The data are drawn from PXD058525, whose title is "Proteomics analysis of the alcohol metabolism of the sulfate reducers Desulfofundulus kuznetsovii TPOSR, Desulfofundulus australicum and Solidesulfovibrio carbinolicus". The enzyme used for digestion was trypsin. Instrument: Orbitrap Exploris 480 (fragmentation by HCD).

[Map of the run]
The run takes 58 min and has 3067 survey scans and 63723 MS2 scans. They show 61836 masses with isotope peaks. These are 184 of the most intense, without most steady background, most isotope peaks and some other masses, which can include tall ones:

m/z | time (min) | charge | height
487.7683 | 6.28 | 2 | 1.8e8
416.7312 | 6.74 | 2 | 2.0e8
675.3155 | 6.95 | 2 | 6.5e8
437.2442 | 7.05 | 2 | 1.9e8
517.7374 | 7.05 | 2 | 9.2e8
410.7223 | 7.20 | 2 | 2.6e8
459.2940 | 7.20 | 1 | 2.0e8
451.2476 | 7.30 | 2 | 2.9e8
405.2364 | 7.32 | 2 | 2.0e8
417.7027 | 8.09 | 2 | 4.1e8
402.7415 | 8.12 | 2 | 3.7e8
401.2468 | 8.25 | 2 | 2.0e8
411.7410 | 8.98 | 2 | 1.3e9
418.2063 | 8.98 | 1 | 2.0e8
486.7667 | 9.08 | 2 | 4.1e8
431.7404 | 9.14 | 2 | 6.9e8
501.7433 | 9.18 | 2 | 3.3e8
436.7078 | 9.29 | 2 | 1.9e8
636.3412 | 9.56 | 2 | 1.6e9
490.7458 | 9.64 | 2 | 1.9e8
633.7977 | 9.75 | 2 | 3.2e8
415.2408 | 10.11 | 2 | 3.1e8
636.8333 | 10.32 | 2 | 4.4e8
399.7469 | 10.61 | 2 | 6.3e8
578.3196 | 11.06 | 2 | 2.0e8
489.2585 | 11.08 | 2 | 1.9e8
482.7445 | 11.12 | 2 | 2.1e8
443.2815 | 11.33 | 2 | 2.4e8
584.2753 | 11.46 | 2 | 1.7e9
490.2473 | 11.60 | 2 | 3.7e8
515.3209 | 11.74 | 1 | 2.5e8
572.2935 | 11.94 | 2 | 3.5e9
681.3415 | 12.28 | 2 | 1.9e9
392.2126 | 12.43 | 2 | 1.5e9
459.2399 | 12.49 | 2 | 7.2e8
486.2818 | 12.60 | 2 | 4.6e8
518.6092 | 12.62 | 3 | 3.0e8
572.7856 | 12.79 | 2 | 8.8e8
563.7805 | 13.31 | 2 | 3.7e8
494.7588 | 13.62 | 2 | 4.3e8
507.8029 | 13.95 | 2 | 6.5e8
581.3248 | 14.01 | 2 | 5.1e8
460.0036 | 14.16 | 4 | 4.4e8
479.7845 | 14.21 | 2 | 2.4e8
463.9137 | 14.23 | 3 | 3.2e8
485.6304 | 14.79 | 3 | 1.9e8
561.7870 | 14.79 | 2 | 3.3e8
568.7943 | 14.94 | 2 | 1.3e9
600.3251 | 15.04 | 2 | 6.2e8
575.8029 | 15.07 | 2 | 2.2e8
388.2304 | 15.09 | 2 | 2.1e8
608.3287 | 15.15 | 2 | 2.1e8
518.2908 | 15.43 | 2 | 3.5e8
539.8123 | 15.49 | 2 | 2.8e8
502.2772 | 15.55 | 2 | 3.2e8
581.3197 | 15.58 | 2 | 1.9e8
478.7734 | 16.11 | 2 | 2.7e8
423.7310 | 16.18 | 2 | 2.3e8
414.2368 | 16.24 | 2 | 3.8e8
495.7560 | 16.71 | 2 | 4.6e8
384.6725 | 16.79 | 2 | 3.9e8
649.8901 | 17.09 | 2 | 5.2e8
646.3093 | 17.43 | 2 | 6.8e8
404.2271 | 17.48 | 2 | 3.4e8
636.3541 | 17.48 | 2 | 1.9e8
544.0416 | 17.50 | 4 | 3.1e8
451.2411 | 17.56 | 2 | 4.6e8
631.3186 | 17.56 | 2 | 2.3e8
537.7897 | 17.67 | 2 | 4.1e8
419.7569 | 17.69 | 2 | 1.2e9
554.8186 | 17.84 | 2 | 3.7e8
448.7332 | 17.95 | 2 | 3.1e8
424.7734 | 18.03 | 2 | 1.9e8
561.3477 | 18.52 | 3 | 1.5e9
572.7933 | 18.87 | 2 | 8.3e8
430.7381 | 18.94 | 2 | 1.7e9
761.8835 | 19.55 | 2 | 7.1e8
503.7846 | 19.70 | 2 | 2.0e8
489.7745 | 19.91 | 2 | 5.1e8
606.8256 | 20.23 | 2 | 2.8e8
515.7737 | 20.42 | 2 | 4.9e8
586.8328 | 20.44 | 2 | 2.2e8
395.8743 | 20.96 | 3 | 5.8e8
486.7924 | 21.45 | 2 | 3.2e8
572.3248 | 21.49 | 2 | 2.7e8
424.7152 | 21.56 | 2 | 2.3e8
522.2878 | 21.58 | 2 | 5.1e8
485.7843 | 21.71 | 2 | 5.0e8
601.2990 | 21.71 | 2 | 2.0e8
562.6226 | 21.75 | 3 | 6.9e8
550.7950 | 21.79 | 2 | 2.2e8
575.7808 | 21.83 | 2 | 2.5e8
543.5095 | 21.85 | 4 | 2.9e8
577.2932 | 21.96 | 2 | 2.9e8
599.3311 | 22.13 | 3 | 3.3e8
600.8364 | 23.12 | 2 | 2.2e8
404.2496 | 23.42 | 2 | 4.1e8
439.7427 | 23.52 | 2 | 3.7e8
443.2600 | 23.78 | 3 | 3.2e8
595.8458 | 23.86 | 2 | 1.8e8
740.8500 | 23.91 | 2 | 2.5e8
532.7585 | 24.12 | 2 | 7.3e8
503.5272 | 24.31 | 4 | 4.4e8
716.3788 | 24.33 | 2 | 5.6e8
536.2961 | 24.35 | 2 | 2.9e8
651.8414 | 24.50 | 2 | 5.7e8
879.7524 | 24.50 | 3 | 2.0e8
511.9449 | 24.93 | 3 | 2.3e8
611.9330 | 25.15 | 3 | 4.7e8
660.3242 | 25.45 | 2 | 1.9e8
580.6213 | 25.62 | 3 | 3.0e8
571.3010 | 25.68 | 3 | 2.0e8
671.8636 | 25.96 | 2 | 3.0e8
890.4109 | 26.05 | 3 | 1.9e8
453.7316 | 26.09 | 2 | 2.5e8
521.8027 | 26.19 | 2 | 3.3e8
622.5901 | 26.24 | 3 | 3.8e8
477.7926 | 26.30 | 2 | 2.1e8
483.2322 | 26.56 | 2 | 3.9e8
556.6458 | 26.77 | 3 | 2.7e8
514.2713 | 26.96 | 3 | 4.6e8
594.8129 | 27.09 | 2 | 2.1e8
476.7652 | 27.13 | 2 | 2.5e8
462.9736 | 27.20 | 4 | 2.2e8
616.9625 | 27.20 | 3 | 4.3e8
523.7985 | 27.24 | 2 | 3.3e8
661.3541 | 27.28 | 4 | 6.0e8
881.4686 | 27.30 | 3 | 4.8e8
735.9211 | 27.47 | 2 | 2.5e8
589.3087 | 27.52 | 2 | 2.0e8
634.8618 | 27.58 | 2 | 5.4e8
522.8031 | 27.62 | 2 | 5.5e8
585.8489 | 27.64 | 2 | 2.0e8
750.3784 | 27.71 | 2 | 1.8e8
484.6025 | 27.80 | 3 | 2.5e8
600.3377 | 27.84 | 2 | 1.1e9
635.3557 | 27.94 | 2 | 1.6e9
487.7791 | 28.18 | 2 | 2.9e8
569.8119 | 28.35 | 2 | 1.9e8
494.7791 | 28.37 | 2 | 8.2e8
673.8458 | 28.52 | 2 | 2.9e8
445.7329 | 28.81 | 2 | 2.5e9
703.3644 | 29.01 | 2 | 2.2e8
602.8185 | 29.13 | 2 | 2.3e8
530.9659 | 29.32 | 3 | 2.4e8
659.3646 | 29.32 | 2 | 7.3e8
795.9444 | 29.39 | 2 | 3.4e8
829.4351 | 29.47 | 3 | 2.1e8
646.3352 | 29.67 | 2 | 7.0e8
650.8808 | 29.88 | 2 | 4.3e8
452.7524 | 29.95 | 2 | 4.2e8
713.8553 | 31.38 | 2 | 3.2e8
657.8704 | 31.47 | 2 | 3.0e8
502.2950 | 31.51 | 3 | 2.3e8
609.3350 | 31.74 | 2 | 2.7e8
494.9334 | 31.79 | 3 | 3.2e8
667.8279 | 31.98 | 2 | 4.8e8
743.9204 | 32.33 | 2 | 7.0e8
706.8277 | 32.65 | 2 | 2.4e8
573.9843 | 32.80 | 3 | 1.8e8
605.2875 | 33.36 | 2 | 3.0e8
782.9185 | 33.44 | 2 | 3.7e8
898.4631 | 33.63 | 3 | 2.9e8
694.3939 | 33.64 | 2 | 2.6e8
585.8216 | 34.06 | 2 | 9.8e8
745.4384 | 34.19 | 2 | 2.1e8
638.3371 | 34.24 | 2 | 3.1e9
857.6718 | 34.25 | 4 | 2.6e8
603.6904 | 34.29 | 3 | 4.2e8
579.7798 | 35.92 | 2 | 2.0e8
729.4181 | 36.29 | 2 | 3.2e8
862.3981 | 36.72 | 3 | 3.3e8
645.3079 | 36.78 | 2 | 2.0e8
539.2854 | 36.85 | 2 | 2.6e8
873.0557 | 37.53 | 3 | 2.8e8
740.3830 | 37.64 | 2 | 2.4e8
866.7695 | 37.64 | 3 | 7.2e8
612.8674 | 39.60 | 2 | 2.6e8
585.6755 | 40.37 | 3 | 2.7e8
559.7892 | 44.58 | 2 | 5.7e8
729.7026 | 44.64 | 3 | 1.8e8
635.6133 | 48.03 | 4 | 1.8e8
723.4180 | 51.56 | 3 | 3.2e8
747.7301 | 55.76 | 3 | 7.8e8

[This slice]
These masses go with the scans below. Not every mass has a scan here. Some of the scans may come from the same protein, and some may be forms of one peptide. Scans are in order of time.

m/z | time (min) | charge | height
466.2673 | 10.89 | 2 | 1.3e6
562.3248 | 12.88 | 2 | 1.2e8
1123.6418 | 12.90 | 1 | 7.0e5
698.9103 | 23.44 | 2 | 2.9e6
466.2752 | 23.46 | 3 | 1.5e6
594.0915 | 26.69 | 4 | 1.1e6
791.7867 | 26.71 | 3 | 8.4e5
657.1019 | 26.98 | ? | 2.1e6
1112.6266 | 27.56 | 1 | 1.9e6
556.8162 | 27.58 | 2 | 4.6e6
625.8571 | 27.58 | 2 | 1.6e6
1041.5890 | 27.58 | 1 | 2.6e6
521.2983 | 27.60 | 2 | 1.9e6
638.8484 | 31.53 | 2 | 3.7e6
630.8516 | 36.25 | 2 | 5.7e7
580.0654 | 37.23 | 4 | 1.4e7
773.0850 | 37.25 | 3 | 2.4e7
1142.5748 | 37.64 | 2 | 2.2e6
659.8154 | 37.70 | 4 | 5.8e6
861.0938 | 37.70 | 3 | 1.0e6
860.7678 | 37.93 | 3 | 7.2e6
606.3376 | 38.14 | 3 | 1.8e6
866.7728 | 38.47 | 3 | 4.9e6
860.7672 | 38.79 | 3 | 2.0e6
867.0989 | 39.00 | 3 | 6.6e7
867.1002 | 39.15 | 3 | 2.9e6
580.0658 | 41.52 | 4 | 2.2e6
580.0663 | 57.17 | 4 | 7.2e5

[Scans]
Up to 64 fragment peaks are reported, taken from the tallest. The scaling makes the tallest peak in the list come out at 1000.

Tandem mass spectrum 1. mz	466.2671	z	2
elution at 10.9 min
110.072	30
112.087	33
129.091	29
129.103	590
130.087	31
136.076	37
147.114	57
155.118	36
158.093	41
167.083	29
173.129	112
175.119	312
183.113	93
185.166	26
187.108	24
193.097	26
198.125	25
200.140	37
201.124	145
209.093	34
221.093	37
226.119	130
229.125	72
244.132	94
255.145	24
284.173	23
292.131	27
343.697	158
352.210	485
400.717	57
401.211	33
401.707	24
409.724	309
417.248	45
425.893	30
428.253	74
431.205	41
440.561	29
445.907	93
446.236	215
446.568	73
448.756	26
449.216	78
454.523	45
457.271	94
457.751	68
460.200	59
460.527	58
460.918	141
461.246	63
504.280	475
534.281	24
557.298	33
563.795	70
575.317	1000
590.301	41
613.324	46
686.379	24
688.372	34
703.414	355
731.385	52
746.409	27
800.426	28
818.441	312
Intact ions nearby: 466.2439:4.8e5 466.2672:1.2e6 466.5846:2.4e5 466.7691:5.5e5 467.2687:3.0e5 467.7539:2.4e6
Candidate sequences: {"LDKASLER": "99%"}
Marked peaks: 175.119: y1 +R, 417.248: y3 +LE, 504.280: y4 +S, 575.317: y5 +A, 703.414: y6 +K, 352.210: y6++, 818.441: y7 +D, 409.724: y7++, 428.253: b4, 158.093: y1-NH3, 244.132: y4-NH3++, 343.697: y6-NH3++, 800.426: y7-H2O, 400.717: y7-H2O++, 401.211: y7-NH3++, 201.124: a2, 457.751: p-NH3++, 200.140: internal KA, 112.087: immonium R-NH3

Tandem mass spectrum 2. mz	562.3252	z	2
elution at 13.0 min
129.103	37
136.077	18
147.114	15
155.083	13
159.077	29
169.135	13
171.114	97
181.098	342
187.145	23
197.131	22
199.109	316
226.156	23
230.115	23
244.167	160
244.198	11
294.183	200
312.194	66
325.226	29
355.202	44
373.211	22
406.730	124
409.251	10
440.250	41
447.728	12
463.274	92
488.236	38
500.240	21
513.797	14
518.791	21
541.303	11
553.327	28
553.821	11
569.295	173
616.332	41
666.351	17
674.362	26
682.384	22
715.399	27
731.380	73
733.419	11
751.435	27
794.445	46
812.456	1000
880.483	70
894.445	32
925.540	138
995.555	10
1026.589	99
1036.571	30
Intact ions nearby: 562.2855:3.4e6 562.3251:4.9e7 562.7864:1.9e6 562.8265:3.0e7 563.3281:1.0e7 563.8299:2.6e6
Candidate sequences: {"PTIPVKDEPK": "99%"}
Marked peaks: 147.114: y1 +K, 244.167: y2 +P, 373.211: y3 +E, 488.236: y4 +D, 616.332: y5 +K, 715.399: y6 +V, 812.456: y7 +P, 406.730: y7++, 925.540: y8 +I, 463.274: y8++, 1026.589: y9 +T, 513.797: y9++, 199.109: b2 +PT, 312.194: b3 +I, 409.251: b4 +P, 751.435: b7 +VKD, 880.483: b8 +E, 129.103: y1-H2O, 226.156: y2-H2O, 355.202: y3-H2O, 794.445: y7-H2O, 181.098: b2-H2O, 294.183: b3-H2O, 171.114: a2, 169.135: internal PV-CO, 197.131: internal PV, 325.226: internal PVK, 440.250: internal PVKD, 569.295: internal PVKDE, 666.351: internal PVKDEP
Probable second peptide in the scan: TGAYGGSLQNR/2 at m/z 562.29, with 159.077: b2, 230.115: b3, 674.362: y6, 731.380: y7, 894.445: y8

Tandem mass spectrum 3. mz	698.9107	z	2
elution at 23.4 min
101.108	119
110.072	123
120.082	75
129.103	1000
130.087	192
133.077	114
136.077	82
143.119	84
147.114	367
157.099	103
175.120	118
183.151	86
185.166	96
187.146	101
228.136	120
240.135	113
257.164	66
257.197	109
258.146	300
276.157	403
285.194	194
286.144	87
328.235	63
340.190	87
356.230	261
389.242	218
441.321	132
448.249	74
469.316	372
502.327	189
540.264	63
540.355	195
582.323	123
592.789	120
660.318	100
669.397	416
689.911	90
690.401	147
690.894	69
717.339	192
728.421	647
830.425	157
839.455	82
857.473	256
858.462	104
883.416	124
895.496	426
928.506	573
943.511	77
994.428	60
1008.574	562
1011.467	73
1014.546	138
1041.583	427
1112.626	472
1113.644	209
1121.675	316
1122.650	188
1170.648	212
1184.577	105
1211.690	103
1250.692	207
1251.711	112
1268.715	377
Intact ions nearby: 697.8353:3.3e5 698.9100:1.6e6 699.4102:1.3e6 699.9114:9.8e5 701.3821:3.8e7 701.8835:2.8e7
Candidate sequences: {"KGVALAEPELIEK": "99%"}
Marked peaks: 147.114: y1 +K, 276.157: y2 +E, 389.242: y3 +I, 502.327: y4 +L, 728.421: y6 +PE, 857.473: y7 +E, 928.506: y8 +A, 1041.583: y9 +L, 1112.626: y10 +A, 1211.690: y11 +V, 1268.715: y12 +G, 285.194: b3 +KGV, 356.230: b4 +A, 469.316: b5 +L, 540.355: b6 +A, 669.397: b7 +E, 895.496: b9 +PE, 448.249: b9++, 1008.574: b10 +L, 1121.675: b11 +I, 1250.692: b12 +E, 129.103: y1-H2O, 130.087: y1-NH3, 258.146: y2-H2O, 839.455: y7-H2O, 101.108: a1, 257.197: a3, 328.235: a4, 441.321: a5, 689.911: p-H2O++, 690.401: p-NH3++, 157.099: internal GV, 228.136: internal GVA, 340.190: internal PEL

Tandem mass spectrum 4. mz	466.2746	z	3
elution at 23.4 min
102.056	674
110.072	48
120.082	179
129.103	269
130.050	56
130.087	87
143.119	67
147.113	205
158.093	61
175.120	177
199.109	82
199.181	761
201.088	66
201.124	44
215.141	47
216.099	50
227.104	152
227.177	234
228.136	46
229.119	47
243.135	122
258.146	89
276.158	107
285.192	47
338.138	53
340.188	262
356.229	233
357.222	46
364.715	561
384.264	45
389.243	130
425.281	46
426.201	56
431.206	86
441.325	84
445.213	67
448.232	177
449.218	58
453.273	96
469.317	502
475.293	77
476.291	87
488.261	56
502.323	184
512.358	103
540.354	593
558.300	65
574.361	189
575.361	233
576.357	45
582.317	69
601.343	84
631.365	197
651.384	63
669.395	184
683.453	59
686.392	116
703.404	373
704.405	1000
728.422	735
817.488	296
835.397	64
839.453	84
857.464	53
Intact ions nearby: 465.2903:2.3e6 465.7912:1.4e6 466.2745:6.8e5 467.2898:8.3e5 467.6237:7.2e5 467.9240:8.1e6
Same neutral mass as scan 3, in a different charge state and at about the same time. Shared peaks include scan 3's b6, b7, y1, y2, y3, y4, y6 and y7.
Candidate sequences: {"KGVALAEPELIEK": "99%"}
Marked peaks: 147.113: y1 +K, 276.158: y2 +E, 389.243: y3 +I, 502.323: y4 +L, 631.365: y5 +E, 728.422: y6 +P, 364.715: y6++, 857.464: y7 +E, 285.192: b3 +KGV, 356.229: b4 +A, 469.317: b5 +L, 540.354: b6 +A, 669.395: b7 +E, 129.103: y1-H2O, 130.087: y1-NH3, 258.146: y2-H2O, 839.453: y7-H2O, 651.384: b7-H2O, 512.358: a6, 228.136: internal GVA, 340.188: internal PEL, 453.273: internal PELI, 582.317: internal PELIE, 102.056: immonium E

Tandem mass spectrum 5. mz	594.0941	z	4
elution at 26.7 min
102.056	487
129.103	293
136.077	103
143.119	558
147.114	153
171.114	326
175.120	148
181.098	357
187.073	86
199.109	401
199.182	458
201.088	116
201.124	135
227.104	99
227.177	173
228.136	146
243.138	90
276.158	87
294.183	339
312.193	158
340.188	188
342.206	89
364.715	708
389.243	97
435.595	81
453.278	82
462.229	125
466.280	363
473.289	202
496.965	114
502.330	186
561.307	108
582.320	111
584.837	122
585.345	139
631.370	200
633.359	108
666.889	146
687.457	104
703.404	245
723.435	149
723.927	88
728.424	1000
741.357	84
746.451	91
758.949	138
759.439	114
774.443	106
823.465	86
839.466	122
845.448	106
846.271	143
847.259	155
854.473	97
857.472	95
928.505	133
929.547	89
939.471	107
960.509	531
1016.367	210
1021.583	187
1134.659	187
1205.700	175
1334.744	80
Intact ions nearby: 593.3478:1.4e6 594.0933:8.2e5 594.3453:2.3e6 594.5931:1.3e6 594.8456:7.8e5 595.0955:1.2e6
Compared with scan 3, the neutral mass is about 976.54 Da heavier. Shared peaks include scan 3's y1, y2, y3, y4, y6, y7 and y8.
Candidate sequences: {"PTIPVKDEPKGVALAEPELIEK": "99%"}
Marked peaks: 147.114: y1 +K, 276.158: y2 +E, 389.243: y3 +I, 502.330: y4 +L, 631.370: y5 +E, 728.424: y6 +P, 364.715: y6++, 857.472: y7 +E, 928.505: y8 +A, 466.280: y13+++, 759.439: y21+++, 199.109: b2 +PT, 312.193: b3 +I, 666.889: b13++, 723.435: b14++ +L, 758.949: b15++ +A, 823.465: b16++ +E, 129.103: y1-H2O, 839.466: y7-H2O, 181.098: b2-H2O, 294.183: b3-H2O, 960.509: b9-NH3, 171.114: a2, 199.182: internal LI-CO, 201.088: internal AE, 227.104: internal EP, 227.177: internal LI, 228.136: internal GVA, 243.138: internal EL, 340.188: internal PEL, 453.278: internal PELI, 582.320: internal PELIE, 102.056: immonium E

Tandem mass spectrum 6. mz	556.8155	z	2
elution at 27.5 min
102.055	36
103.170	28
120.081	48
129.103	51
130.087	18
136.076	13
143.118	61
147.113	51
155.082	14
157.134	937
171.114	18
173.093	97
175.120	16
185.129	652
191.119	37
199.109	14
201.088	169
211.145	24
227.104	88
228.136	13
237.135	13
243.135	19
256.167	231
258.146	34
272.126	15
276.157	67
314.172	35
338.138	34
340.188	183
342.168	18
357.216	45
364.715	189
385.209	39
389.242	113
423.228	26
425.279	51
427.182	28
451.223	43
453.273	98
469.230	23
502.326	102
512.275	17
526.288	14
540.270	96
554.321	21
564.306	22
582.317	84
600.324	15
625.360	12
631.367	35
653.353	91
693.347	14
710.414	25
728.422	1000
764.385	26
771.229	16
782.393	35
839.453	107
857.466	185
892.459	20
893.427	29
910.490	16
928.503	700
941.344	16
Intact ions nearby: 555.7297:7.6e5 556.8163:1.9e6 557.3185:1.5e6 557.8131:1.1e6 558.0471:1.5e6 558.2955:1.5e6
Compared with scan 4, this peptide measures about 284.19 Da lighter. Shared peaks include that scan's y1, y2, y3, y4, y5, y6, y6++ and y7. Shifted by that mass: scan 4's b5 to 185.129 (b2 here), b6 to 256.167 (b3 here), b7 to 385.209 (b4 here).
Candidate sequences: {"ALAEPELIEK": "99%"}
Marked peaks: 147.113: y1 +K, 276.157: y2 +E, 389.242: y3 +I, 502.326: y4 +L, 631.367: y5 +E, 728.422: y6 +P, 364.715: y6++, 857.466: y7 +E, 928.503: y8 +A, 185.129: b2 +AL, 256.167: b3 +A, 385.209: b4 +E, 129.103: y1-H2O, 130.087: y1-NH3, 258.146: y2-H2O, 710.414: y6-H2O, 839.453: y7-H2O, 910.490: y8-H2O, 157.134: a2, 357.216: a4, 173.093: internal AE-CO, 199.109: internal EP-CO, 201.088: internal AE, 227.104: internal EP, 243.135: internal EL, 314.172: internal LAE, 340.188: internal PEL, 427.182: internal AEPE, 453.273: internal PELI, 469.230: internal EPEL, 582.317: internal PELIE, 102.055: immonium E

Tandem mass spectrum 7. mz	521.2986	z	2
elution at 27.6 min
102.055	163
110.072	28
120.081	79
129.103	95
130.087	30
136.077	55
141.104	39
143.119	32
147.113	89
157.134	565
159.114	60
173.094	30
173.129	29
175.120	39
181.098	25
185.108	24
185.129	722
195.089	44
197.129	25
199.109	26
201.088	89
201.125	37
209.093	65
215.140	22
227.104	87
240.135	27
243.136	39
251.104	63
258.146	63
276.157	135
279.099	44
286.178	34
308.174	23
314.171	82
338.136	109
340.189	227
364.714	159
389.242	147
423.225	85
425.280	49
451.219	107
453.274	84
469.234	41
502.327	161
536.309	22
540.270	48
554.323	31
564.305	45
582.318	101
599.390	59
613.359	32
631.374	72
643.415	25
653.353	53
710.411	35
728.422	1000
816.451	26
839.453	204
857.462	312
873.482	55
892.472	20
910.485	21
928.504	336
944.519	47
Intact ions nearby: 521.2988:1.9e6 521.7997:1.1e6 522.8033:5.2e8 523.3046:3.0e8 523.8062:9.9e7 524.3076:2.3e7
Against scan 6, this peptide measures about 71.03 Da lighter. The two peak together, so the shorter may have broken off the longer in the ion source. Shared peaks include that scan's y2, y3, y4, y5, y6, y6++, y7 and y8. Moved by the same mass: scan 6's b3 to 185.129 (b2 here), b4 to 314.171 (b3 here).
Candidate sequences: {"LAEPELIEK": "99%"}
Marked peaks: 147.113: y1 +K, 276.157: y2 +E, 389.242: y3 +I, 502.327: y4 +L, 631.374: y5 +E, 728.422: y6 +P, 364.714: y6++, 857.462: y7 +E, 928.504: y8 +A, 185.129: b2 +LA, 314.171: b3 +E, 540.270: b5 +PE, 653.353: b6 +L, 129.103: y1-H2O, 130.087: y1-NH3, 258.146: y2-H2O, 613.359: y5-H2O, 710.411: y6-H2O, 839.453: y7-H2O, 910.485: y8-H2O, 157.134: a2, 286.178: a3, 173.094: internal AE-CO, 199.109: internal EP-CO, 201.088: internal AE, 209.093: internal EP-H2O, 215.140: internal EL-CO, 227.104: internal EP, 243.136: internal EL, 340.189: internal PEL, 453.274: internal PELI, 469.234: internal EPEL, 582.318: internal PELIE, 102.055: immonium E

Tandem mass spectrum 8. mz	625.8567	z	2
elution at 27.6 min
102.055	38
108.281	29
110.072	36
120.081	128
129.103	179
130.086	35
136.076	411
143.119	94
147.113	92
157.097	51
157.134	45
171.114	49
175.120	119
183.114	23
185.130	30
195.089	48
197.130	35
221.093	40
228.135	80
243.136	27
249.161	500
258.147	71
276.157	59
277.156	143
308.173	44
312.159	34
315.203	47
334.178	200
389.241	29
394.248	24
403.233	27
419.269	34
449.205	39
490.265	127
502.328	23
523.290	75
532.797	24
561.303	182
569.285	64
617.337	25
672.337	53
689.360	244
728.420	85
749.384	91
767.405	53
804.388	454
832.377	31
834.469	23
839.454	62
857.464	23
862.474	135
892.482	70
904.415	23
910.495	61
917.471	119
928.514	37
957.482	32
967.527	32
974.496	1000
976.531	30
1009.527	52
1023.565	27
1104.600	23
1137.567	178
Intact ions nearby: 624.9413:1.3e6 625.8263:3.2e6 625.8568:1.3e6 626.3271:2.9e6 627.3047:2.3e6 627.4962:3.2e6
Candidate sequences: not identified

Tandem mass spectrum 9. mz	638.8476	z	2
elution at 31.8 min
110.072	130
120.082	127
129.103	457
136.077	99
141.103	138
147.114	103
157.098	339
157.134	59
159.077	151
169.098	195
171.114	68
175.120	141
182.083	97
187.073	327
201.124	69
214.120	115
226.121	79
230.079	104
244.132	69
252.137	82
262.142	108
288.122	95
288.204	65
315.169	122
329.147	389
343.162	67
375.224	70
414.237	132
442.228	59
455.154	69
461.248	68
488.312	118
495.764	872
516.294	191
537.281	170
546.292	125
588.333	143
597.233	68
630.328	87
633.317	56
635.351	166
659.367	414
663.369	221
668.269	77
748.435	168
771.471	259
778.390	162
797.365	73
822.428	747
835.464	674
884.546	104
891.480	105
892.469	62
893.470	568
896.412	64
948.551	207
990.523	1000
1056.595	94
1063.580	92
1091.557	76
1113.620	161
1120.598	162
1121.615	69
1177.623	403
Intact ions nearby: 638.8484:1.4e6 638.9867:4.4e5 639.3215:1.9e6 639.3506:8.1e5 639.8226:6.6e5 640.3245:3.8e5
Candidate sequences: {"VGGDISIM(+15.99)LLDK": "99%"}
Marked peaks: 147.114: y1 +K, 262.142: y2 +D, 375.224: y3 +L, 488.312: y4 +L, 635.351: y5 +M(+15.99), 748.435: y6 +I, 835.464: y7 +S, 948.551: y8 +I, 1063.580: y9 +D, 1120.598: y10 +G, 1177.623: y11 +G, 157.098: b2 +VG, 214.120: b3 +G, 329.147: b4 +D, 442.228: b5 +I, 244.132: y2-H2O, 771.471: y7-CH4SO, 884.546: y8-CH4SO, 1056.595: y10-CH4SO, 1113.620: y11-CH4SO, 129.103: a2, 414.237: a5, 230.079: internal GGD, 343.162: internal GGDI, 461.248: internal ISIM(+15.99)
Probable second peptide in the scan: GETPAYANWLR/2 at m/z 639.32, with 175.120: y1, 187.073: b2, 288.122: b3, 288.204: y2, 588.333: y4, 659.367: y5, 822.428: y6, 893.470: y7, 990.523: y8

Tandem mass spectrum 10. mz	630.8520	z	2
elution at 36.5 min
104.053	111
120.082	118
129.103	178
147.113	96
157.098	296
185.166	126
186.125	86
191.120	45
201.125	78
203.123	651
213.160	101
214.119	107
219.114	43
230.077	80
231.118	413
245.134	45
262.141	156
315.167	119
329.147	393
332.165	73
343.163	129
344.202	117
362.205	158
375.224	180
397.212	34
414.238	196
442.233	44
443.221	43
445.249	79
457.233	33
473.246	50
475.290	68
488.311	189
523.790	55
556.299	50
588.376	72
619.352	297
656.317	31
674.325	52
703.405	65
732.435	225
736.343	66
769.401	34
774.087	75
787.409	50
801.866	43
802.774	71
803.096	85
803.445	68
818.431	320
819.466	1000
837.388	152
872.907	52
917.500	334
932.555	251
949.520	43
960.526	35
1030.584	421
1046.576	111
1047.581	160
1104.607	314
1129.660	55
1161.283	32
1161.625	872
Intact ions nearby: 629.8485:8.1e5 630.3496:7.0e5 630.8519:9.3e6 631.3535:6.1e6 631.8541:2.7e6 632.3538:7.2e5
Against scan 9, this peptide measures about 15.99 Da lighter. The peaks in common include that scan's b2, b3, b4, b5, y1, y2, y3 and y4. Shifted by that mass: that scan's y5 to 619.352, y6 to 732.435, y7 to 819.466, y8 to 932.555, y9 to 1047.581.
Candidate sequences: {"VGGDISIMLLDK": "99%"}
Marked peaks: 147.113: y1 +K, 262.141: y2 +D, 375.224: y3 +L, 488.311: y4 +L, 619.352: y5 +M, 732.435: y6 +I, 819.466: y7 +S, 932.555: y8 +I, 1047.581: y9 +D, 1104.607: y10 +G, 1161.625: y11 +G, 157.098: b2 +VG, 214.119: b3 +G, 329.147: b4 +D, 442.233: b5 +I, 129.103: a2, 186.125: a3, 414.238: a5, 201.125: internal IS, 230.077: internal GGD, 245.134: internal IM, 332.165: internal SIM, 343.163: internal GGDI, 445.249: internal ISIM, 473.246: internal MLLD, 104.053: immonium M

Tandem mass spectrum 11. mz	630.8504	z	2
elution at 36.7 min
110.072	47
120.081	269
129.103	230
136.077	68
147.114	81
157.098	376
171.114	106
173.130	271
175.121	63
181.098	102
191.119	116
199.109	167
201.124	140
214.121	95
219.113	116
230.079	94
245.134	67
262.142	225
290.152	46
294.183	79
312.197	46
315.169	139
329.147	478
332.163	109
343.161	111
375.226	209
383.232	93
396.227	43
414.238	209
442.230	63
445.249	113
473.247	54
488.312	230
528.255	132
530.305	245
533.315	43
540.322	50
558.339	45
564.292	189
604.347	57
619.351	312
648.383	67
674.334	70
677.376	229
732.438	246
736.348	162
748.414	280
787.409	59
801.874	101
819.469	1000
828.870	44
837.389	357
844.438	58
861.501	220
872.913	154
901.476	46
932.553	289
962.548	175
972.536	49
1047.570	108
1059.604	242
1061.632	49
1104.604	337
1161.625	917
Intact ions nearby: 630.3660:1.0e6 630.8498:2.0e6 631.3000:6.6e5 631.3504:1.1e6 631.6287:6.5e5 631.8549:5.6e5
The same precursor as scan 10 and at about the same time. Recurring here: scan 10's y3, y4, y5, y6, y7, y8, y10 and y11.
Candidate sequences: {"VGGDISIMLLDK": "99%"}
Marked peaks: 147.114: y1 +K, 262.142: y2 +D, 375.226: y3 +L, 488.312: y4 +L, 619.351: y5 +M, 732.438: y6 +I, 819.469: y7 +S, 932.553: y8 +I, 1104.604: y10 +GD, 1161.625: y11 +G, 157.098: b2 +VG, 214.121: b3 +G, 329.147: b4 +D, 442.230: b5 +I, 129.103: a2, 414.238: a5, 230.079: internal GGD, 245.134: internal IM, 332.163: internal SIM, 343.161: internal GGDI, 445.249: internal ISIM, 473.247: internal MLLD
Probable second peptide in the scan: SIPTLALFQGGR/2 at m/z 630.36, with 175.121: y1, 201.124: b2, 564.292: y5, 677.376: y6, 748.414: y7, 861.501: y8, 962.548: y9, 1059.604: y10

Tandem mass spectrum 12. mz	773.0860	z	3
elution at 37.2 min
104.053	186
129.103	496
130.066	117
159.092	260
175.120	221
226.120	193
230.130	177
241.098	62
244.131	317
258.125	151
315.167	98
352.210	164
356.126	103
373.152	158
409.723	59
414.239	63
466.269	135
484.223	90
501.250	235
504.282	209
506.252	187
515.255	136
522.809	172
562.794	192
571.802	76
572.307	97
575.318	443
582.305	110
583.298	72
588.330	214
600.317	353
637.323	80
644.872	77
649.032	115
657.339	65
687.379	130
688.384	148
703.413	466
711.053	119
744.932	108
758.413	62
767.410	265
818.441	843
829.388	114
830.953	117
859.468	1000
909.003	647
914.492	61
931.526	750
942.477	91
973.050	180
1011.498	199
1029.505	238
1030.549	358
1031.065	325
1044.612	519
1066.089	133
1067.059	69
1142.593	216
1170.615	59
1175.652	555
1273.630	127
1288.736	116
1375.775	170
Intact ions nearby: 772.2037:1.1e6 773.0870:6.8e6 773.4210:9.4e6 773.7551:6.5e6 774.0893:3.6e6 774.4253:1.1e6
Relative to scan 1, this peptide measures about 1385.72 Da heavier. The peaks in common include that scan's y1, y4, y5, y6, y6++, y7 and y7++.
Candidate sequences: {"WADKVGGDISIMLLDKASLER": "99%"}
Marked peaks: 175.120: y1 +R, 504.282: y4 +SLE, 575.318: y5 +A, 703.413: y6 +K, 352.210: y6++, 818.441: y7 +D, 409.723: y7++, 931.526: y8 +L, 466.269: y8++, 1044.612: y9 +L, 522.809: y9++, 1175.652: y10 +M, 588.330: y10++, 1288.736: y11 +I, 644.872: y11++, 1375.775: y12 +S, 688.384: y12++, 744.932: y13++ +I, 830.953: y15++ +GD, 859.468: y16++ +G, 909.003: y17++ +V, 973.050: y18++ +K, 649.032: y18+++, 687.379: y19+++ +D, 1066.089: y20++ +A, 711.053: y20+++, 258.125: b2 +WA, 373.152: b3 +D, 501.250: b4 +K, 600.317: b5 +V, 657.339: b6 +G, 829.388: b8 +GD, 942.477: b9 +I, 1029.505: b10 +S, 515.255: b10++, 1142.593: b11 +I, 571.802: b11++, 1273.630: b12 +M, 637.323: b12++, 244.131: y4-NH3++, 914.492: y8-NH3, 484.223: b4-NH3, 582.305: b5-H2O, 1011.498: b10-H2O, 506.252: b10-H2O++, 562.794: b11-H2O++, 230.130: a2, 767.410: p-NH3+++, 315.167: internal ADK, 414.239: internal ADKV, 104.053: immonium M, 159.092: immonium W, 572.307: b11++ M+1

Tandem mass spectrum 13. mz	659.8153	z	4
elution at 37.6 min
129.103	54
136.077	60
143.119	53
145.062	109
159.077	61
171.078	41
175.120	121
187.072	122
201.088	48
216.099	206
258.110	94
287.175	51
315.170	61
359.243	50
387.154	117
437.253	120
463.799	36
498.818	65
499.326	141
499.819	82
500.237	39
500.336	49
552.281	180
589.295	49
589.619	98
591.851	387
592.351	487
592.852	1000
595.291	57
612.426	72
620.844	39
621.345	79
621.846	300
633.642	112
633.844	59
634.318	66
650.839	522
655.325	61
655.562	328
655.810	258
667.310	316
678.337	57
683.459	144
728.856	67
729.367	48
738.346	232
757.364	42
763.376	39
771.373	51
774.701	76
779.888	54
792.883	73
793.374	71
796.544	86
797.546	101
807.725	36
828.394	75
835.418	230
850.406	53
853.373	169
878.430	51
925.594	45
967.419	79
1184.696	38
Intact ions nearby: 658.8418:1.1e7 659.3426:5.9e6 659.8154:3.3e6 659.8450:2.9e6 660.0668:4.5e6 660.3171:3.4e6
Candidate sequences: no confident match

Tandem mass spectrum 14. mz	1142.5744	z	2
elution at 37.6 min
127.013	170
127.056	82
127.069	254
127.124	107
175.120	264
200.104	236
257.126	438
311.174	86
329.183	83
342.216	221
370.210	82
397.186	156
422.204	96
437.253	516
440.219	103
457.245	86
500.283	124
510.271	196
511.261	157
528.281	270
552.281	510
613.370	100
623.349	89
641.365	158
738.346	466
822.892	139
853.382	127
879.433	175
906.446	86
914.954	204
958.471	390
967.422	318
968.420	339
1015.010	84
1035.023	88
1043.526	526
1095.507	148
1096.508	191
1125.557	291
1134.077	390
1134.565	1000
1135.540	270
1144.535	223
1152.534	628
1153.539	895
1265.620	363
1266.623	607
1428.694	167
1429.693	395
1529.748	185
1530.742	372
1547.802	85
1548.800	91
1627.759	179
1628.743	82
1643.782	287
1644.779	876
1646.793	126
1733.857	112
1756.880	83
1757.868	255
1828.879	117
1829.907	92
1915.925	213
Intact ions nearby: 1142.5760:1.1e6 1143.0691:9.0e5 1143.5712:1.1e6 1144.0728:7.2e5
Candidate sequences: {"AQGLSAINTYLGKNDADDYVR": "99%"}
Marked peaks: 175.120: y1 +R, 437.253: y3 +YV, 552.281: y4 +D, 738.346: y6 +AD, 853.382: y7 +D, 967.422: y8 +N, 1095.507: y9 +K, 1152.534: y10 +G, 1265.620: y11 +L, 1428.694: y12 +Y, 1529.748: y13 +T, 1643.782: y14 +N, 200.104: b2 +AQ, 257.126: b3 +G, 370.210: b4 +L, 457.245: b5 +S, 528.281: b6 +A, 641.365: b7 +I, 440.219: b5-NH3, 510.271: b6-H2O, 623.349: b7-H2O, 342.216: a4, 500.283: a6, 613.370: a7, 311.174: internal INT-H2O, 329.183: internal INT, 968.420: y8 M+1, 1096.508: y9 M+1, 1153.539: y10 M+1

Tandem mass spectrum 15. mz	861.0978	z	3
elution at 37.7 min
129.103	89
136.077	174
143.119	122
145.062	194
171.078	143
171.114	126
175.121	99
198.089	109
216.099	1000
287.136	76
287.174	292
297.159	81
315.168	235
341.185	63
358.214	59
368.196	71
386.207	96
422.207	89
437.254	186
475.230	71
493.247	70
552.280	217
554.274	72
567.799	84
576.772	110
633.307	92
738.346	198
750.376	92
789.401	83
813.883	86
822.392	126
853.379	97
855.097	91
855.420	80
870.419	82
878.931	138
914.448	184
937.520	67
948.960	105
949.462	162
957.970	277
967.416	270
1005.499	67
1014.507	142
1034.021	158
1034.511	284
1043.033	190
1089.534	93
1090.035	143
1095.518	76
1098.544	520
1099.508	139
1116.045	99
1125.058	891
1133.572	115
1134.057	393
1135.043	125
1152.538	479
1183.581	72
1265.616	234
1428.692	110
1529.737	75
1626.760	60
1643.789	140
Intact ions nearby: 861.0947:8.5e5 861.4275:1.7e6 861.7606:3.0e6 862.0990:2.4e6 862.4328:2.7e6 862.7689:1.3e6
Compared with scan 14, the neutral mass is about 297.14 Da heavier. Recurring here: that scan's y7, y8, y9, y10, y11, y12, y13 and y14.
Candidate sequences: {"SGAVAQ(-17.03)GLSAINTYLGKNDADDYVR": "70%", "other": "30%"}
Marked peaks: 175.121: y1 +R, 437.254: y3 +YV, 552.280: y4 +D, 738.346: y6 +AD, 853.379: y7 +D, 967.416: y8 +N, 1095.518: y9 +K, 1152.538: y10 +G, 576.772: y10++, 1265.616: y11 +L, 633.307: y11++, 1428.692: y12 +Y, 1529.737: y13 +T, 1643.789: y14 +N, 822.392: y14++, 878.931: y15++ +I, 914.448: y16++ +A, 1014.507: y18++ +LS, 1043.033: y19++ +G, 1098.544: y20++ +Q(-17.03), 1134.057: y21++ +A, 1183.581: y22++ +V, 789.401: y22+++, 145.062: b2 +SG, 216.099: b3 +A, 315.168: b4 +V, 386.207: b5 +A, 957.970: b20++, 1626.760: y14-NH3, 813.883: y14-NH3++, 870.419: y15-NH3++, 948.960: y17-H2O++, 1005.499: y18-H2O++, 1034.021: y19-H2O++, 1034.511: y19-NH3++, 1089.534: y20-H2O++, 1090.035: y20-NH3++, 1125.058: y21-H2O++, 198.089: b3-H2O, 297.159: b4-H2O, 368.196: b5-H2O, 949.462: b20-NH3++, 287.174: a4, 358.214: a5, 855.097: p-H2O+++, 855.420: p-NH3+++, 143.119: internal AV-CO, 171.114: internal AV, 136.077: immonium Y

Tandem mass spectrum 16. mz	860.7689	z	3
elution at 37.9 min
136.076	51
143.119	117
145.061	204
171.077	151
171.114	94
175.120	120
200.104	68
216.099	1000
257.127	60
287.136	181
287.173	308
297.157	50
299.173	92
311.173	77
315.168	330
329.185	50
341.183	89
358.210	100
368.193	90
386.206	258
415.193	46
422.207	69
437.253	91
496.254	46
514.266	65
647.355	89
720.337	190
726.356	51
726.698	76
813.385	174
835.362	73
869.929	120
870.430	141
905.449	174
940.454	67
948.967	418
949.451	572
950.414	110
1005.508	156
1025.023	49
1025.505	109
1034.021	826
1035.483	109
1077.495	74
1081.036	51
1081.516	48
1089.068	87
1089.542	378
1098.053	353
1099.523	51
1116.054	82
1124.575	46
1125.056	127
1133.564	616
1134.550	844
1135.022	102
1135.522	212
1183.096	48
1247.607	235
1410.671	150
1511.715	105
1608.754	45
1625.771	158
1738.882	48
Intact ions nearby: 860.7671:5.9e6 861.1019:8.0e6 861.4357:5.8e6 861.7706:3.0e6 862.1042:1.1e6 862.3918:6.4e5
Candidate sequences: {"SGAVAQGLSAINTYLGKNDAD(-18.01)DYVR": "45%", "SGAVAQGLSAINTYLGKNDADD(-18.01)YVR": "45%"}
Marked peaks (top candidate): 175.120: y1 +R, 437.253: y3 +YV, 720.337: y6 +AD(-18.01)D, 835.362: y7 +D, 1077.495: y9 +KN, 1247.607: y11 +LG, 1410.671: y12 +Y, 1511.715: y13 +T, 1625.771: y14 +N, 813.385: y14++, 869.929: y15++ +I, 905.449: y16++ +A, 948.967: y17++ +S, 1005.508: y18++ +L, 1034.021: y19++ +G, 1098.053: y20++ +Q, 1133.564: y21++ +A, 1183.096: y22++ +V, 145.061: b2 +SG, 216.099: b3 +A, 315.168: b4 +V, 386.206: b5 +A, 514.266: b6 +Q, 1608.754: y14-NH3, 940.454: y17-NH3++, 1025.505: y19-NH3++, 1089.542: y20-NH3++, 1125.056: y21-NH3++, 297.157: b4-H2O, 368.193: b5-H2O, 496.254: b6-H2O, 287.173: a4, 358.210: a5, 143.119: internal AV-CO, 171.114: internal AV, 200.104: internal AQ, 257.127: internal AQG, 299.173: internal VAQ, 311.173: internal INT-H2O, 329.185: internal INT, 415.193: internal GKND, 136.076: immonium Y, 870.430: y15++ M+1

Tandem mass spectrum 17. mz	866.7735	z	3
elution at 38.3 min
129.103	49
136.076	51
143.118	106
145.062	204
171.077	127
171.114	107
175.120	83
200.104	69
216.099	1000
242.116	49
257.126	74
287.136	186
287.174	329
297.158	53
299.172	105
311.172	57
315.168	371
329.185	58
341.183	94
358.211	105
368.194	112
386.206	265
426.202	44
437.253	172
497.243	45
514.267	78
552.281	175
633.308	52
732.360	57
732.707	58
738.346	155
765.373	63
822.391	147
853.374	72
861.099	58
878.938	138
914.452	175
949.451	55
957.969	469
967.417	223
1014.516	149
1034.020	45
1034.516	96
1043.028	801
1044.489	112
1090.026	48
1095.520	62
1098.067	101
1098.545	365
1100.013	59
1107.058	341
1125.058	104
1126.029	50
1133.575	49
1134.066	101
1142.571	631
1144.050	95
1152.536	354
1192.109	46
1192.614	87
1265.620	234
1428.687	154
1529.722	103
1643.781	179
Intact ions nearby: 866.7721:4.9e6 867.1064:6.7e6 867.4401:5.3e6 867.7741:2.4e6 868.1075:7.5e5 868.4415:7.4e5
Against scan 14, the neutral mass is about 314.16 Da heavier. Recurring here: that scan's y7, y8, y9, y10, y11, y12, y13 and y14. Shifted by that mass: that scan's b2 to 514.267 (b6 here).
Candidate sequences: {"SGAVAQGLSAINTYLGKNDADDYVR": "99%"}
Marked peaks: 175.120: y1 +R, 437.253: y3 +YV, 552.281: y4 +D, 738.346: y6 +AD, 853.374: y7 +D, 967.417: y8 +N, 1095.520: y9 +K, 1152.536: y10 +G, 1265.620: y11 +L, 633.308: y11++, 1428.687: y12 +Y, 1529.722: y13 +T, 765.373: y13++, 1643.781: y14 +N, 822.391: y14++, 878.938: y15++ +I, 914.452: y16++ +A, 957.969: y17++ +S, 1014.516: y18++ +L, 1043.028: y19++ +G, 1107.058: y20++ +Q, 1142.571: y21++ +A, 1192.109: y22++ +V, 145.062: b2 +SG, 216.099: b3 +A, 315.168: b4 +V, 386.206: b5 +A, 514.267: b6 +Q, 949.451: y17-NH3++, 1034.020: y19-H2O++, 1034.516: y19-NH3++, 1098.545: y20-NH3++, 1133.575: y21-H2O++, 1134.066: y21-NH3++, 297.158: b4-H2O, 368.194: b5-H2O, 497.243: b6-NH3, 287.174: a4, 358.211: a5, 861.099: p-NH3+++, 143.118: internal AV-CO, 171.114: internal AV, 200.104: internal AQ, 257.126: internal AQG, 299.172: internal VAQ, 311.172: internal INT-H2O, 329.185: internal INT, 136.076: immonium Y, 1192.614: y22++ M+1

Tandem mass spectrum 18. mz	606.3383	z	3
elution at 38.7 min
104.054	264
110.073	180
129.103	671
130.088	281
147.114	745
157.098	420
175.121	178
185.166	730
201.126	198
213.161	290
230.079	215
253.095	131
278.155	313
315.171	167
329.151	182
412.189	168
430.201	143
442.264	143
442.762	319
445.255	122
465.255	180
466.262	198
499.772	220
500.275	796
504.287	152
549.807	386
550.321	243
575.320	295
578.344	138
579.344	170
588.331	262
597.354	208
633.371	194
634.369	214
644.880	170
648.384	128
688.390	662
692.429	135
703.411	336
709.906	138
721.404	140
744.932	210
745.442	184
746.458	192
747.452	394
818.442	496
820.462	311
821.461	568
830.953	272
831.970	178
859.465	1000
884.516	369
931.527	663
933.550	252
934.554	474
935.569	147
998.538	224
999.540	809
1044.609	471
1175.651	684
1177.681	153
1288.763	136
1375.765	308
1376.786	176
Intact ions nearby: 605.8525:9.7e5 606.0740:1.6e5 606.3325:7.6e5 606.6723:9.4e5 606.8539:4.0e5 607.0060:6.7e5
Relative to scan 12, this peptide measures about 500.24 Da lighter. Shared peaks include that scan's y10, y10++, y11++, y12, y12++, y13++, y15++ and y16++. Shifted by that mass: scan 12's b6 to 157.098 (b2 here), b8 to 329.151 (b4 here).
Candidate sequences: {"VGGDISIMLLDKASLER": "99%"}
Marked peaks: 175.121: y1 +R, 504.287: y4 +SLE, 575.320: y5 +A, 703.411: y6 +K, 818.442: y7 +D, 931.527: y8 +L, 466.262: y8++, 1044.609: y9 +L, 1175.651: y10 +M, 588.331: y10++, 644.880: y11++ +I, 1375.765: y12 +S, 688.390: y12++, 744.932: y13++ +I, 830.953: y15++ +GD, 859.465: y16++ +G, 157.098: b2 +VG, 329.151: b4 +GD, 129.103: a2, 201.126: internal IS, 230.079: internal GGD, 315.171: internal DKA, 104.054: immonium M

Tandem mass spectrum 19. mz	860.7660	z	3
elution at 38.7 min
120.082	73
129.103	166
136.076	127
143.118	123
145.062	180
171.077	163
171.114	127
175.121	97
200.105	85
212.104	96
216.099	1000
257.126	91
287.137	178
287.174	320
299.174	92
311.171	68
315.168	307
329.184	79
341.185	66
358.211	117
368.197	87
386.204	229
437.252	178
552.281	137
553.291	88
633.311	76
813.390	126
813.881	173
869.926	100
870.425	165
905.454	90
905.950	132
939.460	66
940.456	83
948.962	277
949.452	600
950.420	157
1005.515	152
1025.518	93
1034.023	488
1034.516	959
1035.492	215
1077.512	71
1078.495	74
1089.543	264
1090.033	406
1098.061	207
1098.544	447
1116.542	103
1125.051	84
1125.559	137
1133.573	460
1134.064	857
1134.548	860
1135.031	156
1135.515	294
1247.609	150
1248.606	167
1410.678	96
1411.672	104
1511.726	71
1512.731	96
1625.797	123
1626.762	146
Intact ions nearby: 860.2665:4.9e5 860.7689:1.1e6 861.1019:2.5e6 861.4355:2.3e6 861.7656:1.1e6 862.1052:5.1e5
Candidate sequences: {"SGAVAQGLSAINTYLGKND(-18.01)ADDYVR": "40%", "SGAVAQGLSAINTYLGKNDAD(-18.01)DYVR": "40%", "other": "20%"}
Marked peaks (top candidate): 175.121: y1 +R, 437.252: y3 +YV, 552.281: y4 +D, 1077.512: y9, 1134.548: y10 +G, 1247.609: y11 +L, 1410.678: y12 +Y, 1511.726: y13 +T, 1625.797: y14 +N, 813.390: y14++, 869.926: y15++ +I, 905.454: y16++ +A, 948.962: y17++ +S, 1005.515: y18++ +L, 1034.023: y19++ +G, 1098.061: y20++ +Q, 1133.573: y21++ +A, 145.062: b2 +SG, 216.099: b3 +A, 315.168: b4 +V, 386.204: b5 +A, 940.456: y17-NH3++, 1025.518: y19-NH3++, 1089.543: y20-NH3++, 1125.051: y21-NH3++, 368.197: b5-H2O, 287.174: a4, 358.211: a5, 257.126: internal AQG, 299.174: internal VAQ, 329.184: internal INT, 136.076: immonium Y, 870.425: y15++ M+1, 905.950: y16++ M+1, 1034.516: y19++ M+1, 1125.559: y21-NH3++ M+1, 1248.606: y11 M+1, 1411.672: y12 M+1, 1512.731: y13 M+1

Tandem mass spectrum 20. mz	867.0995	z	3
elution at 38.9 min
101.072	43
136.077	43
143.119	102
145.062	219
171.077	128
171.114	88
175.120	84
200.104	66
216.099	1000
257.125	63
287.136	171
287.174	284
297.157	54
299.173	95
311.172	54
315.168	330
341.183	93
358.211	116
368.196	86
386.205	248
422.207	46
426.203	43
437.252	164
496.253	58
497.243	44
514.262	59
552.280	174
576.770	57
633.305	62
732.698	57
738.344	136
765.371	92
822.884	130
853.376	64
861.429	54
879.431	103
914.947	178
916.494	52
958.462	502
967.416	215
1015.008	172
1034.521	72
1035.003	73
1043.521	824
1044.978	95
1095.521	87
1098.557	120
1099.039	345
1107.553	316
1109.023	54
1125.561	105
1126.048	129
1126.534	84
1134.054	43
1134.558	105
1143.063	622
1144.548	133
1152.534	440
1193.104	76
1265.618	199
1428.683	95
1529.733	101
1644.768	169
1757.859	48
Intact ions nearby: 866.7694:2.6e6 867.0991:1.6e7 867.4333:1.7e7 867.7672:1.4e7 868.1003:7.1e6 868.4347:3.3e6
Compared with scan 17, this peptide measures about 0.98 Da heavier. Recurring here: scan 17's y8, y9, y10, y11, y11++, y12, y13 and y13++. Shifted by that mass, divided by the ion's charge: that scan's y14 to 1644.768, y14++ to 822.884, y15++ to 879.431, y16++ to 914.947, y17++ to 958.462.
Candidate sequences: {"SGAVAQGLSAIN(+0.98)TYLGKNDADDYVR": "99%"}
Marked peaks: 175.120: y1 +R, 437.252: y3 +YV, 552.280: y4 +D, 738.344: y6 +AD, 853.376: y7 +D, 967.416: y8 +N, 1095.521: y9 +K, 1152.534: y10 +G, 576.770: y10++, 1265.618: y11 +L, 633.305: y11++, 1428.683: y12 +Y, 1529.733: y13 +T, 765.371: y13++, 1644.768: y14 +N(+0.98), 822.884: y14++, 1757.859: y15 +I, 879.431: y15++, 914.947: y16++ +A, 958.462: y17++ +S, 1015.008: y18++ +L, 1043.521: y19++ +G, 1107.553: y20++ +Q, 1143.063: y21++ +A, 145.062: b2 +SG, 216.099: b3 +A, 315.168: b4 +V, 386.205: b5 +A, 514.262: b6 +Q, 1035.003: y19-NH3++, 1099.039: y20-NH3++, 1134.054: y21-H2O++, 1134.558: y21-NH3++, 297.157: b4-H2O, 368.196: b5-H2O, 496.253: b6-H2O, 497.243: b6-NH3, 287.174: a4, 358.211: a5, 861.429: p-NH3+++, 143.119: internal AV-CO, 171.114: internal AV, 200.104: internal AQ, 257.125: internal AQG, 299.173: internal VAQ, 101.072: immonium Q, 136.077: immonium Y

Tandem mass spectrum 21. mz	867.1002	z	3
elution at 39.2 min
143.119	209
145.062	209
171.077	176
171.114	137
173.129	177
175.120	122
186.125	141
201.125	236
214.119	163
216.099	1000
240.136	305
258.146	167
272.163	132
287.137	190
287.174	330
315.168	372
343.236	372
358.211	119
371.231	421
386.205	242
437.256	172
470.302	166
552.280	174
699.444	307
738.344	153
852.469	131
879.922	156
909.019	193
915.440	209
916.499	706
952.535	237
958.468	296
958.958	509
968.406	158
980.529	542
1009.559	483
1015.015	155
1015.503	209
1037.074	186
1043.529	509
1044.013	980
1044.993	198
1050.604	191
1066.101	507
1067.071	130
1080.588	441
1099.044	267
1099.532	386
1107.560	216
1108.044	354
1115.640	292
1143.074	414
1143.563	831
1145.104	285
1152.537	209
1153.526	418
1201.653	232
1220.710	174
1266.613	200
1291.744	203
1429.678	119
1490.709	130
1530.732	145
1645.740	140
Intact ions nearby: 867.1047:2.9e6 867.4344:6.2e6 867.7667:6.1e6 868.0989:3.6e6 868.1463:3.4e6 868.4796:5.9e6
Same precursor as scan 20 and at about the same time. A modification may sit on another residue here, which would move the fragments between the two sites. Shared peaks include that scan's y3, y4, y6, y17++, y18++, y19++, y20++ and y21++.
Candidate sequences: {"SGAVAQGLSAINTYLGKN(+0.98)DADDYVR": "95%"}
Marked peaks: 175.120: y1 +R, 437.256: y3 +YV, 552.280: y4 +D, 738.344: y6 +AD, 968.406: y8 +N(+0.98)D, 1153.526: y10 +GK, 1266.613: y11 +L, 1429.678: y12 +Y, 1530.732: y13 +T, 958.468: y17++, 1015.015: y18++ +L, 1043.529: y19++ +G, 1107.560: y20++ +Q, 1143.074: y21++ +A, 145.062: b2 +SG, 216.099: b3 +A, 315.168: b4 +V, 386.205: b5 +A, 1099.044: y20-NH3++, 1015.503: b21-H2O++, 287.174: a4, 358.211: a5, 240.136: internal GLS-H2O, 258.146: internal GLS, 272.163: internal LSA

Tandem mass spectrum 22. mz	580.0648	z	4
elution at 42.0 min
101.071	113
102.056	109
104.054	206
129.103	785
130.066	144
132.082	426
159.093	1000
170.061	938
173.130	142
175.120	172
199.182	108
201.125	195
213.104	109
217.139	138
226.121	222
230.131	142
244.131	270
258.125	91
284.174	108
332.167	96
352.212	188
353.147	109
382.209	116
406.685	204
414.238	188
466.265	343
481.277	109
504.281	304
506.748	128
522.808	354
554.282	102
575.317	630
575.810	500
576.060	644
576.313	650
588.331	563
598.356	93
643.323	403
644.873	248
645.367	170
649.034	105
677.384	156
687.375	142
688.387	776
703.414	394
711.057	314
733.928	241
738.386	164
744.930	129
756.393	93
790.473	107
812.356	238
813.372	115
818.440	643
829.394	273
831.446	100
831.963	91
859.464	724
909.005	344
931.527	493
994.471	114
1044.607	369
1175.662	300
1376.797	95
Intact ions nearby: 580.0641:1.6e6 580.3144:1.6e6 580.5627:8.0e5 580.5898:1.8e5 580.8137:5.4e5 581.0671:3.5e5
Same neutral mass as scan 12, in a different charge state, but 5 min later. The peaks in common include scan 12's y11++, y12++, y13++, y16++, y17++, y18+++, y19+++ and y20+++.
Candidate sequences: {"WADKVGGDISIMLLDKASLER": "99%"}
Marked peaks: 175.120: y1 +R, 504.281: y4 +SLE, 575.317: y5 +A, 703.414: y6 +K, 352.212: y6++, 818.440: y7 +D, 931.527: y8 +L, 466.265: y8++, 1044.607: y9 +L, 522.808: y9++, 1175.662: y10 +M, 588.331: y10++, 644.873: y11++ +I, 688.387: y12++ +S, 744.930: y13++ +I, 859.464: y16++ +GGD, 909.005: y17++ +V, 649.034: y18+++ +K, 687.375: y19+++ +D, 711.057: y20+++ +A, 258.125: b2 +WA, 829.394: b8, 244.131: y4-NH3++, 812.356: b8-NH3, 406.685: b8-NH3++, 506.748: b10-NH3++, 230.131: a2, 575.810: p-NH3++++, 173.130: internal IS-CO, 201.125: internal IS, 332.167: internal SIM, 414.238: internal ADKV, 102.056: immonium E, 104.054: immonium M, 159.093: immonium W, 576.060: p-NH3++++ M+1, 576.313: p-NH3++++ M+2

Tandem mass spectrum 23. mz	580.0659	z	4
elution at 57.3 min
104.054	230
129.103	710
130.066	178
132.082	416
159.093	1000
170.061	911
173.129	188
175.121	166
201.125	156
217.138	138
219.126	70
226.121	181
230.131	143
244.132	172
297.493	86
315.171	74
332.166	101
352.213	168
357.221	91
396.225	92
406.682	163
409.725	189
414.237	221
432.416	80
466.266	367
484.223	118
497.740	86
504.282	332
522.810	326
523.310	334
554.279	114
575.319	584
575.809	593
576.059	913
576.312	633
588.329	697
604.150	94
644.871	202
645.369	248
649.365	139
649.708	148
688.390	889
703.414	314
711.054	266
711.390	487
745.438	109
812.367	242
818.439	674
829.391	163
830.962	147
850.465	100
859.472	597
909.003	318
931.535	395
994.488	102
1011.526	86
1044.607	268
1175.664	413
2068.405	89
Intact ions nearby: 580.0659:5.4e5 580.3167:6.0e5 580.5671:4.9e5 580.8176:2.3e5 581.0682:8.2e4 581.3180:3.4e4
The same neutral mass as scan 12, at another charge, but 20 min later. The peaks in common include scan 12's y10, y10++, y11++, y12++, y15++, y16++, y17++ and y20+++.
Candidate sequences: {"WADKVGGDISIMLLDKASLER": "99%"}
Marked peaks: 175.121: y1 +R, 504.282: y4 +SLE, 575.319: y5 +A, 703.414: y6 +K, 352.213: y6++, 818.439: y7 +D, 409.725: y7++, 931.535: y8 +L, 466.266: y8++, 1044.607: y9 +L, 522.810: y9++, 1175.664: y10 +M, 588.329: y10++, 644.871: y11++ +I, 688.390: y12++ +S, 830.962: y15++ +GDI, 859.472: y16++ +G, 909.003: y17++ +V, 711.054: y20+++ +ADK, 829.391: b8, 244.132: y4-NH3++, 850.465: y16-H2O++, 484.223: b4-NH3, 812.367: b8-NH3, 406.682: b8-NH3++, 230.131: a2, 575.809: p-NH3++++, 173.129: internal IS-CO, 201.125: internal IS, 315.171: internal ADK, 332.166: internal SIM, 414.237: internal ADKV, 104.054: immonium M, 159.093: immonium W, 523.310: y9++ M+1, 576.059: p-NH3++++ M+1, 576.312: p-NH3++++ M+2, 645.369: y11++ M+1, 711.390: y20+++ M+1

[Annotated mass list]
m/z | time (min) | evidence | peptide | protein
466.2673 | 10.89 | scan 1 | LDKASLER | aprA
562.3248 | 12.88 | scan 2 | PTIPVKDEPK | aprA
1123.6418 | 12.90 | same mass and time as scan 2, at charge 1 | PTIPVKDEPK | aprA
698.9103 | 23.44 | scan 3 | KGVALAEPELIEK | aprA
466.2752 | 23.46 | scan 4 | KGVALAEPELIEK | aprA
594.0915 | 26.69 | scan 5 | PTIPVKDEPKGVALAEPELIEK | aprA
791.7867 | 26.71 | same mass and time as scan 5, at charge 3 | PTIPVKDEPKGVALAEPELIEK | aprA
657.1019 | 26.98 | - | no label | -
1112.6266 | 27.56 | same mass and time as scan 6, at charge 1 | ALAEPELIEK | aprA
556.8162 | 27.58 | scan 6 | ALAEPELIEK | aprA
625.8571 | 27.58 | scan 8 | no label | -
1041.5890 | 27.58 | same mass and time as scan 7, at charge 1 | LAEPELIEK | aprA
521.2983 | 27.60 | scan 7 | LAEPELIEK | aprA
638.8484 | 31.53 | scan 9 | VGGDISIM(+15.99)LLDK | aprA
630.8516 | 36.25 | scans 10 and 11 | VGGDISIMLLDK | aprA
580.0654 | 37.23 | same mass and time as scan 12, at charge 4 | WADKVGGDISIMLLDKASLER | aprA
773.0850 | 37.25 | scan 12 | WADKVGGDISIMLLDKASLER | aprA
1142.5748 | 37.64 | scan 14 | AQGLSAINTYLGKNDADDYVR | aprA
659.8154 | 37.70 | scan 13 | no label | -
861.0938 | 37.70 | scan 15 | SGAVAQ(-17.03)GLSAINTYLGKNDADDYVR (uncertain) | aprA, if the peptide is right
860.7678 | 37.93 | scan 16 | SGAVAQGLSAINTYLGKNDAD(-18.01)DYVR (site uncertain) | aprA
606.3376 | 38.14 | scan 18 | VGGDISIMLLDKASLER | aprA
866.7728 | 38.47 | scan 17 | SGAVAQGLSAINTYLGKNDADDYVR | aprA
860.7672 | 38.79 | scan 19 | SGAVAQGLSAINTYLGKND(-18.01)ADDYVR (only a guess) | aprA, if the peptide is right
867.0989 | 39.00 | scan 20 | SGAVAQGLSAIN(+0.98)TYLGKNDADDYVR | aprA
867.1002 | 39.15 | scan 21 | SGAVAQGLSAINTYLGKN(+0.98)DADDYVR | aprA
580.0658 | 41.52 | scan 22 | WADKVGGDISIMLLDKASLER | aprA
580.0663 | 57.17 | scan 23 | WADKVGGDISIMLLDKASLER | aprA

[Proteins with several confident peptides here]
- Scans 1, 2, 3, 4, 5, 6, 7, 9, 10, 11, 12, 14, 16, 17, 18, 20, 21, 22 and 23: 11 peptides of Adenylyl-sulfate reductase subunit alpha (aprA, A0A4P6HRV0, Solidesulfovibrio carbinolicus). These scans cover residues 2-23 and 46-91 of its 666 residues. Scans 15 and 19 may belong here too.